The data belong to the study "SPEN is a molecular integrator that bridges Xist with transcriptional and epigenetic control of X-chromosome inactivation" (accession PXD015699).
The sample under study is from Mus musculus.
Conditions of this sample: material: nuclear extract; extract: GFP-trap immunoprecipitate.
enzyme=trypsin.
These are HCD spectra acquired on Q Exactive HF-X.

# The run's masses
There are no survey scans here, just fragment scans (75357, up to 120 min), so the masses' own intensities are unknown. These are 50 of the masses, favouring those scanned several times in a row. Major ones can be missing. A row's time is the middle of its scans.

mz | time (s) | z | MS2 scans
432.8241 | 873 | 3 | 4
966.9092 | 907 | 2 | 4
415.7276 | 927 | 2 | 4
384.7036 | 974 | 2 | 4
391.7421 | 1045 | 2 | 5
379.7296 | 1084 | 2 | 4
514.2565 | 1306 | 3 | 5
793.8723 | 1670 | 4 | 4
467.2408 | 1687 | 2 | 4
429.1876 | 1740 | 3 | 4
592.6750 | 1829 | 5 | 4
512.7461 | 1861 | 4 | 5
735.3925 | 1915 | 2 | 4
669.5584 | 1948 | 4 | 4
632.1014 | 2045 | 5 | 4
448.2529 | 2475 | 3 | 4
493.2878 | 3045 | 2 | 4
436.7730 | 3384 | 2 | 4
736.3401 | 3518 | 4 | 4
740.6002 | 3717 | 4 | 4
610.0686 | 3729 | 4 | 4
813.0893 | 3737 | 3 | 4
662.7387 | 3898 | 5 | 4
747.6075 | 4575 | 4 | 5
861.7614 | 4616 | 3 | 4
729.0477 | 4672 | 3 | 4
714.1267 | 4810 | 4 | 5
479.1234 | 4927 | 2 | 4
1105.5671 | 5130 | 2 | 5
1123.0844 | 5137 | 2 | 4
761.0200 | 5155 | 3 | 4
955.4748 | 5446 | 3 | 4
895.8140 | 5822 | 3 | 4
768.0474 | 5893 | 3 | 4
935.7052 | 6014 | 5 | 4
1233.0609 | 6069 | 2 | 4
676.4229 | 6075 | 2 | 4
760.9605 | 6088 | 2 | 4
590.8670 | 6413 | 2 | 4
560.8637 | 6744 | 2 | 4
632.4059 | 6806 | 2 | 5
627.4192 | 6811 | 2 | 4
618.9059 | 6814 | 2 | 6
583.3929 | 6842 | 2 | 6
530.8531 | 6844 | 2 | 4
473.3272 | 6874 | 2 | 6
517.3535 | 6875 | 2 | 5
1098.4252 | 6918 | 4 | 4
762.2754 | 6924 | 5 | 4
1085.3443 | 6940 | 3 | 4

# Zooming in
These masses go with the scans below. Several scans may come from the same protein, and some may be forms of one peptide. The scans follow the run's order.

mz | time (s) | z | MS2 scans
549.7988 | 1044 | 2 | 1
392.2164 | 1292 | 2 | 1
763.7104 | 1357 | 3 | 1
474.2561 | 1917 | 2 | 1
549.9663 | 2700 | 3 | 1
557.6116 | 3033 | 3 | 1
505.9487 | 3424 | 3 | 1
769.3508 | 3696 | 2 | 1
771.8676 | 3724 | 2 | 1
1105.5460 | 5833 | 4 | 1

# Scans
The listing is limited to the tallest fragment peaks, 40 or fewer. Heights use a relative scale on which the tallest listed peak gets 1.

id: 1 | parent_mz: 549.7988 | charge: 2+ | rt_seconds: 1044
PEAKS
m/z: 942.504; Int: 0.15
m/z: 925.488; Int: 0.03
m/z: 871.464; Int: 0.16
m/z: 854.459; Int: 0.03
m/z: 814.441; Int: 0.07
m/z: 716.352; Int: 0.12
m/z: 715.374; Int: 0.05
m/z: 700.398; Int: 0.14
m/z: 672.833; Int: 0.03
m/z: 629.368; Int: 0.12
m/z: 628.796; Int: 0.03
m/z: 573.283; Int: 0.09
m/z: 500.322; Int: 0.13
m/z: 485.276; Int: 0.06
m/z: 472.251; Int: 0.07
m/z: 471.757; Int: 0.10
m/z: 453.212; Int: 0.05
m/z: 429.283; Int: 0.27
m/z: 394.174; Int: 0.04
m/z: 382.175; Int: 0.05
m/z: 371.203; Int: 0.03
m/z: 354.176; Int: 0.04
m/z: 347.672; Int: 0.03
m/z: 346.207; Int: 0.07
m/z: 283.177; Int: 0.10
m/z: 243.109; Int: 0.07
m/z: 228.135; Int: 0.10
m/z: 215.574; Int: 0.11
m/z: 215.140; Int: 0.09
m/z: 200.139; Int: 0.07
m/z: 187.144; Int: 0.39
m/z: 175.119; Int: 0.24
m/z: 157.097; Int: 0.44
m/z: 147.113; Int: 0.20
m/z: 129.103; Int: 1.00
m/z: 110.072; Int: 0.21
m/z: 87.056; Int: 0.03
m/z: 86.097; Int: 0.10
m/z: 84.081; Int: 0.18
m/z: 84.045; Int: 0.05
Top hit: GVAGNAEAPGKK
Match probability: 99%
Protein: Protein Jumonji (Jarid2, Q62315)
Fragment ions: 147.113 -> y1 +K, 429.283 -> y4 +PGK, 500.322 -> y5 +A, 629.368 -> y6 +E, 700.398 -> y7 +A, 814.441 -> y8 +N, 871.464 -> y9 +G, 942.504 -> y10 +A, 471.757 -> y10^2+, 157.097 -> b2 +GV, 228.135 -> b3 +A, 382.175 -> b5-NH3, 453.212 -> b6-NH3, 129.103 -> a2, 200.139 -> a3, 243.109 -> int. AGN, 283.177 -> int. PGK, 84.045 -> immonium E-H2O, 84.081 -> immonium K-NH3, 87.056 -> immonium N

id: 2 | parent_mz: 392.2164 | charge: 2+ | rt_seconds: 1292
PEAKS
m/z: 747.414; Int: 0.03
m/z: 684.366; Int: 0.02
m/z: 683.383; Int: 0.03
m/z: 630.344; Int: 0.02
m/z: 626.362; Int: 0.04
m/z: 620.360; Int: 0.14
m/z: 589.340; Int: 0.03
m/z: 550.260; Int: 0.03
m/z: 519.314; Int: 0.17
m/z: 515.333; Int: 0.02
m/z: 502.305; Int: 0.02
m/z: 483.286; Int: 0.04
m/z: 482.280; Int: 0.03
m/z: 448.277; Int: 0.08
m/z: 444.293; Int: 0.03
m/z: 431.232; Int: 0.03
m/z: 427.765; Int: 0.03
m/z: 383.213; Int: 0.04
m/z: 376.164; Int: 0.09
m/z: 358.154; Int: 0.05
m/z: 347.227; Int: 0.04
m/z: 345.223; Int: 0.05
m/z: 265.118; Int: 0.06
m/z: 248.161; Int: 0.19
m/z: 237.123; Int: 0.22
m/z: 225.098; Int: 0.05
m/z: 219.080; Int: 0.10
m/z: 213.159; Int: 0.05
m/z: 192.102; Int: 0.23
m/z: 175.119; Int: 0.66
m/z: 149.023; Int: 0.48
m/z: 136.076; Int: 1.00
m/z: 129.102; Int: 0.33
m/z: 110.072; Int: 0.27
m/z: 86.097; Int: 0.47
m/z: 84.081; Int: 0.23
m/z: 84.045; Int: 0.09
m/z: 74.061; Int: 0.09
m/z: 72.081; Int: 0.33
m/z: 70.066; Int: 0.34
Top hit: YTATVTK
Match probability: 99%
Protein: Protein Jumonji (Jarid2, Q62315) (or a close relative)
Fragment ions: 248.161 -> y2 +TK, 347.227 -> y3 +V, 448.277 -> y4 +T, 519.314 -> y5 +A, 620.360 -> y6 +T, 265.118 -> b2 +YT, 129.102 -> y1-H2O, 237.123 -> a2, 383.213 -> precursor-H2O^2+, 72.081 -> immonium V, 74.061 -> immonium T, 84.081 -> immonium K-NH3, 136.076 -> immonium Y

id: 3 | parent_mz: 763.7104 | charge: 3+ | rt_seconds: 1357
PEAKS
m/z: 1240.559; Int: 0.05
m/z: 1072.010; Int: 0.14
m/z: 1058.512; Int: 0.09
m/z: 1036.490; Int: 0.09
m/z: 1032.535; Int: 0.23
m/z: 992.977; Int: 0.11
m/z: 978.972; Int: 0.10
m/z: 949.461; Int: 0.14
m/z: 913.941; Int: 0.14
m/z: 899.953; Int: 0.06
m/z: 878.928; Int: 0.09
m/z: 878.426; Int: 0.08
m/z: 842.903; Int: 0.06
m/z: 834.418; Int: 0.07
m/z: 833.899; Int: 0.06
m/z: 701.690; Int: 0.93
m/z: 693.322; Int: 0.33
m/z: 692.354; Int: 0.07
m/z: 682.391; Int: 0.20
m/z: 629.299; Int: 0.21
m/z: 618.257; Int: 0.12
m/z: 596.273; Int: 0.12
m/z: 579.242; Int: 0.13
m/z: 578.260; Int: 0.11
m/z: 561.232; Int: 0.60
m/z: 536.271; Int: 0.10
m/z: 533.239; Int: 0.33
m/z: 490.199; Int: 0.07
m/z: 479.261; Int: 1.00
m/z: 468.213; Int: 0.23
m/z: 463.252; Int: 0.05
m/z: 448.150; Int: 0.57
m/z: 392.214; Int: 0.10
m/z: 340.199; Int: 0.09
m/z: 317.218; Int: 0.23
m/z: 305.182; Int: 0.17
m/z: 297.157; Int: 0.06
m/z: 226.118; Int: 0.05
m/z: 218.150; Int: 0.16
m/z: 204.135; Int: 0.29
Top hit: ADSRREQASGAQPTAASAAASSAK
Match probability: 90%
Protein: Protein Jumonji (Jarid2, Q62315)
Fragment ions: 218.150 -> y2 +AK, 305.182 -> y3 +S, 392.214 -> y4 +S, 463.252 -> y5 +A, 692.354 -> y8 +SAA, 1032.535 -> y12, 701.690 -> y22^3+, 629.299 -> b12^2+, 842.903 -> b17^2+, 878.426 -> b18^2+ +A, 913.941 -> b19^2+ +A, 949.461 -> b20^2+ +A, 992.977 -> b21^2+ +S, 1036.490 -> b22^2+ +S, 1072.010 -> b23^2+ +A, 1240.559 -> b12-NH3, 833.899 -> b17-H2O^2+, 297.157 -> int. AQP, 878.928 -> b18^2+ isotope

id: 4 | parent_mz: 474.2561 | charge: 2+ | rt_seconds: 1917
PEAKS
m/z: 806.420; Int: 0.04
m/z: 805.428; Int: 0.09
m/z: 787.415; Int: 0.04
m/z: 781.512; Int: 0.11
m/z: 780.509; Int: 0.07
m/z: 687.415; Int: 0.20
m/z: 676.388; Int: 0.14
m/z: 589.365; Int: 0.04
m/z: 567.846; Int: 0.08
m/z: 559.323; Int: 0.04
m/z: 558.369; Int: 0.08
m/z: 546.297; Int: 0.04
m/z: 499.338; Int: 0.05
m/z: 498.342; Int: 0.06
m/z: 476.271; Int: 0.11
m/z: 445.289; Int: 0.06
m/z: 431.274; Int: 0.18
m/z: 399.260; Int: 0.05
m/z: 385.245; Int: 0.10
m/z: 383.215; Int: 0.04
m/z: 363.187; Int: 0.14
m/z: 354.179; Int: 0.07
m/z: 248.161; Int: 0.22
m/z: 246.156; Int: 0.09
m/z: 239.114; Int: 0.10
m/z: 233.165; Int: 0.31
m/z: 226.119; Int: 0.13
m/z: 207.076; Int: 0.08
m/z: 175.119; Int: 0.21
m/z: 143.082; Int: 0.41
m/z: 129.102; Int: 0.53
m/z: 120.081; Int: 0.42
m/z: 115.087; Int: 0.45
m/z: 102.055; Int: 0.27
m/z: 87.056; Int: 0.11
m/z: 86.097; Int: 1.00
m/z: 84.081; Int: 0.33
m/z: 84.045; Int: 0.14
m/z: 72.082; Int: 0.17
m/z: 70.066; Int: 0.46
Top hit: AAESIIDTK
Match probability: 99%
Protein: DNA-directed RNA polymerase I subunit RPA49 (Polr1e, Q8K202)
Fragment ions: 248.161 -> y2 +TK, 363.187 -> y3 +D, 476.271 -> y4 +I, 589.365 -> y5 +I, 676.388 -> y6 +S, 805.428 -> y7 +E, 143.082 -> b2 +AA, 129.102 -> y1-H2O, 787.415 -> y7-H2O, 115.087 -> a2, 84.045 -> immonium E-H2O, 84.081 -> immonium K-NH3, 86.097 -> immonium L/I, 102.055 -> immonium E

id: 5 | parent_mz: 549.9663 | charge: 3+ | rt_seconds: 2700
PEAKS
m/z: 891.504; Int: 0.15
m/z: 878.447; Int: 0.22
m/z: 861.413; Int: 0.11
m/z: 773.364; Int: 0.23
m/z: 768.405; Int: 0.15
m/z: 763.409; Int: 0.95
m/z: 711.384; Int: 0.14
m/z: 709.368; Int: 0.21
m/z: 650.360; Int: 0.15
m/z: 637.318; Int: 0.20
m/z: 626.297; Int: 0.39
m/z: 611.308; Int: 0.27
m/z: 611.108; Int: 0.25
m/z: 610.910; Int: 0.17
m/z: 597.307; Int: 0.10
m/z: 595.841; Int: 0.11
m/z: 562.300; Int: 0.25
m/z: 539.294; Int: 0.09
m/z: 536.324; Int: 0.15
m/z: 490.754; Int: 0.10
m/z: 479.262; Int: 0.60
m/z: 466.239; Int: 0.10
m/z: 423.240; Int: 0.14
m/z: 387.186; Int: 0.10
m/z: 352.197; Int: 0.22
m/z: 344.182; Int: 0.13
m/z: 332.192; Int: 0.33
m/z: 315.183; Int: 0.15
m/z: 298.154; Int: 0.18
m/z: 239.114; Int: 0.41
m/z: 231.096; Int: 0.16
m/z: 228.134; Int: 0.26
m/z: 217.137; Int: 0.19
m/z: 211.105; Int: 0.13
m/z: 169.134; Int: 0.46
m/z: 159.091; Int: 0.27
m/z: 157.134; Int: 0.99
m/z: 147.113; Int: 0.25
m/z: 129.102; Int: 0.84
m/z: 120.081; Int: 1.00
Top hit: LNTELWKPESFRK
Match probability: 99%
Protein: Lysine-specific demethylase 3A (Kdm3a, Q6PCM1)
Fragment ions: 147.113 -> y1 +K, 763.409 -> y6, 891.504 -> y7 +K, 539.294 -> y8^2+ +W, 595.841 -> y9^2+ +L, 228.134 -> b2 +LN, 129.102 -> y1-H2O, 211.105 -> b2-NH3, 344.182 -> int. TEL, 120.081 -> immonium F, 159.091 -> immonium W
Probably co-isolated: AITHLNNNFM[Oxidation]FGQK/3 at m/z 550.94, with 332.192 -> y3, 479.262 -> y4, 626.297 -> y5, 650.360 -> b6, 773.364 -> y6, 878.447 -> b8

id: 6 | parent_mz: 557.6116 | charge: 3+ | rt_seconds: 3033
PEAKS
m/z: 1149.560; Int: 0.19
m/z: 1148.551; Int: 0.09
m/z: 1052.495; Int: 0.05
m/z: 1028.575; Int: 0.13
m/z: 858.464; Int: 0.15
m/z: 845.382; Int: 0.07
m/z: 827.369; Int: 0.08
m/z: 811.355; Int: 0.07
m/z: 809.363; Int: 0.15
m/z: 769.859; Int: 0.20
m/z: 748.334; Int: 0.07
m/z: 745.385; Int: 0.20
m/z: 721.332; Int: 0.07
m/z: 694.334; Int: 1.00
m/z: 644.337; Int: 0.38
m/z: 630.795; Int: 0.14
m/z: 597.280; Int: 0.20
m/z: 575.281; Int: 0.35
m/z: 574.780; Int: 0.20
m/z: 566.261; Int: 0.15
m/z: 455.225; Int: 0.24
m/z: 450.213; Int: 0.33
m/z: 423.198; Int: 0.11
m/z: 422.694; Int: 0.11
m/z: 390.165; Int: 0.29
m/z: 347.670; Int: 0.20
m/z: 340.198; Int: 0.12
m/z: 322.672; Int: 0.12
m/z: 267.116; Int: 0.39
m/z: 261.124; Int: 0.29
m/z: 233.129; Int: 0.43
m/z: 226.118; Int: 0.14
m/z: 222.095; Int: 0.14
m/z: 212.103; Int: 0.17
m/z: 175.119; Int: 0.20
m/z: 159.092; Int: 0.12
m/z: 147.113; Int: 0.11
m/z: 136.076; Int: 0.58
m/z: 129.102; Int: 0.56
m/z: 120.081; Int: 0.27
Top hit: MYNAYGLITPEDRK
Match probability: 90%
Protein: Lysine-specific demethylase 3A (Kdm3a, Q6PCM1)
Fragment ions: 147.113 -> y1 +K, 644.337 -> y5, 322.672 -> y5^2+, 745.385 -> y6 +T, 858.464 -> y7 +I, 1028.575 -> y9 +GL, 129.102 -> y1-H2O, 267.116 -> a2, 136.076 -> immonium Y
Probably co-isolated: MPYEPNKDPFSGMR/3 at m/z 556.92, with 175.119 -> y1, 450.213 -> y4, 597.280 -> y5, 694.334 -> y6, 809.363 -> y7, 1148.551 -> y10

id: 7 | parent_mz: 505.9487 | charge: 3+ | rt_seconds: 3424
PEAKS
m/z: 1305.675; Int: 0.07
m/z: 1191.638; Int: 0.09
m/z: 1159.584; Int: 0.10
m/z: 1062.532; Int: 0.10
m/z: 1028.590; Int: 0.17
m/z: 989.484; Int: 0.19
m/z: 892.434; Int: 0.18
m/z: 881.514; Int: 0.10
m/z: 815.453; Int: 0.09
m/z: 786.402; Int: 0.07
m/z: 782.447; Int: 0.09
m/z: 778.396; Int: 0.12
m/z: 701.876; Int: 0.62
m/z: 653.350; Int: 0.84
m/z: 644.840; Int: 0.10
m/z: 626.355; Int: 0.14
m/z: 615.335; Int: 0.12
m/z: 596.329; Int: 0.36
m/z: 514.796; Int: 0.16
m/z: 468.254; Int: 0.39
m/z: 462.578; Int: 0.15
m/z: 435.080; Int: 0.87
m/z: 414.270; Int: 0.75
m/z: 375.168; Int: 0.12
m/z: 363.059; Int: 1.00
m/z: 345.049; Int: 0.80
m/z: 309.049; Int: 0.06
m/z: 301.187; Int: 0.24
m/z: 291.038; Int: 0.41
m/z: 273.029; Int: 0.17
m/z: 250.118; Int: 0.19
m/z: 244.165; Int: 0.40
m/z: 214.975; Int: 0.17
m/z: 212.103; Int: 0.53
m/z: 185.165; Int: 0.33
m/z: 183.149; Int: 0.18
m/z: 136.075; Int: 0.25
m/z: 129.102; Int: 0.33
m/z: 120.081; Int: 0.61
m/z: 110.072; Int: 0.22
Top hit: LPNYFVRPDLGPK
Match probability: 99%
Protein: Lysine-specific demethylase 3A (Kdm3a, Q6PCM1)
Fragment ions: 244.165 -> y2 +PK, 301.187 -> y3 +G, 414.270 -> y4 +L, 626.355 -> y6 +PD, 782.447 -> y7 +R, 881.514 -> y8 +V, 1028.590 -> y9 +F, 514.796 -> y9^2+, 1191.638 -> y10 +Y, 596.329 -> y10^2+, 1305.675 -> y11 +N, 653.350 -> y11^2+, 701.876 -> y12^2+ +P, 468.254 -> y12^3+, 129.102 -> y1-H2O, 644.840 -> y11-NH3^2+, 183.149 -> a2, 212.103 -> int. PN, 375.168 -> int. PNY, 120.081 -> immonium F, 136.075 -> immonium Y

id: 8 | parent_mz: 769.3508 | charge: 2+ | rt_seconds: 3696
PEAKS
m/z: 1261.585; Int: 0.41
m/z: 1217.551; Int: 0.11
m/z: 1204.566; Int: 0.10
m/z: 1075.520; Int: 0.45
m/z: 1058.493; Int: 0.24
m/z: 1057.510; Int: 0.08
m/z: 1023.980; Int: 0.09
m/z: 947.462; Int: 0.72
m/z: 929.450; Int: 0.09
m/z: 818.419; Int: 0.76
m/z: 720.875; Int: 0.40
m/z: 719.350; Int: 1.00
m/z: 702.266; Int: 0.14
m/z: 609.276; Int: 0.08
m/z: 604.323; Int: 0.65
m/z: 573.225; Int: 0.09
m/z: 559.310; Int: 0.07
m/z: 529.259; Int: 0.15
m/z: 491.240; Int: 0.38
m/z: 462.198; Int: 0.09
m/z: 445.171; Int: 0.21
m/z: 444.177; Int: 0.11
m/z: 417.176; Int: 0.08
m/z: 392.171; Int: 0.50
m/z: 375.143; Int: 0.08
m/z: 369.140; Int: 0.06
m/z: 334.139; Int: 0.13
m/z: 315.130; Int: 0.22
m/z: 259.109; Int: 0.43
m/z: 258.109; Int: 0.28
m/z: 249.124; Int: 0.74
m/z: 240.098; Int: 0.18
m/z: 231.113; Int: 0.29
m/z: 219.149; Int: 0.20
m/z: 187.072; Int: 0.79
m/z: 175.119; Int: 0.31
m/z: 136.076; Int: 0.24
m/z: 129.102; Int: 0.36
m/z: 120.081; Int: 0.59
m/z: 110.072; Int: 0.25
Top hit: EFGEQEVDLVNCR
Match probability: 99%
Protein: Lysine-specific demethylase 3A (Kdm3a, Q6PCM1)
Fragment ions: 175.119 -> y1 +R, 392.171 -> y3 +NC, 491.240 -> y4 +V, 604.323 -> y5 +L, 719.350 -> y6 +D, 818.419 -> y7 +V, 947.462 -> y8 +E, 1075.520 -> y9 +Q, 1204.566 -> y10 +E, 1261.585 -> y11 +G, 334.139 -> b3 +EFG, 375.143 -> y3-NH3, 929.450 -> y8-H2O, 1057.510 -> y9-H2O, 1058.493 -> y9-NH3, 529.259 -> y9-H2O^2+, 259.109 -> b2-H2O, 445.171 -> b4-H2O, 573.225 -> b5-H2O, 702.266 -> b6-H2O, 249.124 -> a2, 187.072 -> int. GE, 240.098 -> int. EQ-H2O, 258.109 -> int. EQ, 315.130 -> int. GEQ, 462.198 -> int. FGEQ, 120.081 -> immonium F

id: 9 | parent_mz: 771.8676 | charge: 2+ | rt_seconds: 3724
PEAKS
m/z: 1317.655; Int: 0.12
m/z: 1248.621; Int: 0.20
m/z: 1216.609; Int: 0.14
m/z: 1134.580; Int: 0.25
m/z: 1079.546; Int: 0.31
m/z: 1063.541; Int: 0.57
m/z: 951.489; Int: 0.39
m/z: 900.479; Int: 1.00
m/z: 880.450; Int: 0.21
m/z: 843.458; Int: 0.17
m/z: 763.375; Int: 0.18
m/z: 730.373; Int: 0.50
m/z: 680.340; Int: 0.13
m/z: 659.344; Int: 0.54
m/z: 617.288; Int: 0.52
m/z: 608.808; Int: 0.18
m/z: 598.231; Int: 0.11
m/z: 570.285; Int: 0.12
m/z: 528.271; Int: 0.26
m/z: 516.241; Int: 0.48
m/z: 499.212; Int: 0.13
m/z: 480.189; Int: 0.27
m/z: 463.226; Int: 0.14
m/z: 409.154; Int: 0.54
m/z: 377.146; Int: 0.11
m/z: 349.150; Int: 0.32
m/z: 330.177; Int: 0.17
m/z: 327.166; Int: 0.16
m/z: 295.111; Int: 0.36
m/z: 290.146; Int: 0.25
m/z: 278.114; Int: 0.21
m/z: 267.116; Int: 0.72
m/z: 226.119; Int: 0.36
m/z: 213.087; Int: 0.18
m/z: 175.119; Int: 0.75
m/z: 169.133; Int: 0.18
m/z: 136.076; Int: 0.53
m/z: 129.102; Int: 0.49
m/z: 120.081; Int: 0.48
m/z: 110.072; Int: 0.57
Compared with scan 6, the neutral mass is about 128.09 Da lighter. Moved by the same mass: that scan's y5 to 516.241 (y4 here), y6 to 617.288 (y5 here), y7 to 730.373 (y6 here), y9 to 900.479 (y8 here).
Top hit: MYNAYGLITPEDR
Match probability: 99%
Protein: Lysine-specific demethylase 3A (Kdm3a, Q6PCM1)
Fragment ions: 175.119 -> y1 +R, 290.146 -> y2 +D, 516.241 -> y4 +PE, 617.288 -> y5 +T, 730.373 -> y6 +I, 843.458 -> y7 +L, 900.479 -> y8 +G, 1063.541 -> y9 +Y, 1134.580 -> y10 +A, 1248.621 -> y11 +N, 295.111 -> b2 +MY, 409.154 -> b3 +N, 480.189 -> b4 +A, 499.212 -> y4-NH3, 267.116 -> a2, 278.114 -> int. YN, 349.150 -> int. YNA, 136.076 -> immonium Y

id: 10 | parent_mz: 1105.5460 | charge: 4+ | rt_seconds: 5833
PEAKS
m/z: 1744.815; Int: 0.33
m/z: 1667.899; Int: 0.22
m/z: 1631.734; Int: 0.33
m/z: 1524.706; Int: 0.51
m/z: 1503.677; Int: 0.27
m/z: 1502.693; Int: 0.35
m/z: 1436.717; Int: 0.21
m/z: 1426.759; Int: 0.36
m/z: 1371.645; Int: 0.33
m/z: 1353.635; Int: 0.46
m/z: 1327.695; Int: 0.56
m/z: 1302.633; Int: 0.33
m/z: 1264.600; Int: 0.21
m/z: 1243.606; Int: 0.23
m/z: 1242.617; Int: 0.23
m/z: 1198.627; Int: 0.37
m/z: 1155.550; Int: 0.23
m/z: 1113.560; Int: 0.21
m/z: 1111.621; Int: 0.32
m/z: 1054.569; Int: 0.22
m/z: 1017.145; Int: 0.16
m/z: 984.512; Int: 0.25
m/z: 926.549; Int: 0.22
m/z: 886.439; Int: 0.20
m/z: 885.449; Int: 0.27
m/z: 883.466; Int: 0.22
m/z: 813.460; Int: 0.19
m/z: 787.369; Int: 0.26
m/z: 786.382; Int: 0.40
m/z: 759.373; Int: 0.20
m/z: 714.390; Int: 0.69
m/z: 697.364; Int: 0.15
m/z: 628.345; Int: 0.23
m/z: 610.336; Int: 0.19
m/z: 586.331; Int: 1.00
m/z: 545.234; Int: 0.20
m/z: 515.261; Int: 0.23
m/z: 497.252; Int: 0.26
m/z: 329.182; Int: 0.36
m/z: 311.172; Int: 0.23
Top hit: AGVTWLSLQWTKPSGTPSDEGISYILEMEEETSGYGFKPK
Match probability: 90%
Protein: Fibronectin type-III domain-containing protein 3A (Fndc3a, Q8BX90)
Fragment ions: 883.466 -> y8, 984.512 -> y9 +T, 1113.560 -> y10 +E, 1242.617 -> y11 +E, 1371.645 -> y12 +E, 1502.693 -> y13 +M, 1631.734 -> y14 +E, 1744.815 -> y15 +L, 1353.635 -> y24^2+, 1524.706 -> y28^2+, 1264.600 -> y34^3+, 329.182 -> b4, 515.261 -> b5 +W, 628.345 -> b6 +L, 311.172 -> b4-H2O, 497.252 -> b5-H2O, 610.336 -> b6-H2O, 697.364 -> b7-H2O

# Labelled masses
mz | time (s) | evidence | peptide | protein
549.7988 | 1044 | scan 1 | GVAGNAEAPGKK | Jarid2
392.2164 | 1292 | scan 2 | YTATVTK | Jarid2 (or a close relative)
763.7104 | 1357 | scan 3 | ADSRREQASGAQPTAASAAASSAK | Jarid2
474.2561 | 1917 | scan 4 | AAESIIDTK | Polr1e
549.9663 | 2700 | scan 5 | LNTELWKPESFRK | Kdm3a
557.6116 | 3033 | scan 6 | MYNAYGLITPEDRK | Kdm3a
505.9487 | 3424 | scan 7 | LPNYFVRPDLGPK | Kdm3a
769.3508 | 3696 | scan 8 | EFGEQEVDLVNCR | Kdm3a
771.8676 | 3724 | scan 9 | MYNAYGLITPEDR | Kdm3a
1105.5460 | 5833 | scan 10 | AGVTWLSLQWTKPSGTPSDEGISYILEMEEETSGYGFKPK | Fndc3a

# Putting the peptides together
- Scans 1, 2 and 3: 3 peptides of Protein Jumonji (Jarid2, Q62315). These scans cover residues 258-281, 338-344 and 456-467 of its 1234 residues. 1 of the peptides could also come from a close relative.
- Scans 5, 6, 7, 8 and 9: 5 peptides of Lysine-specific demethylase 3A (Kdm3a, Q6PCM1). These scans cover residues 985-1010 and 1089-1115 of its 1323 residues.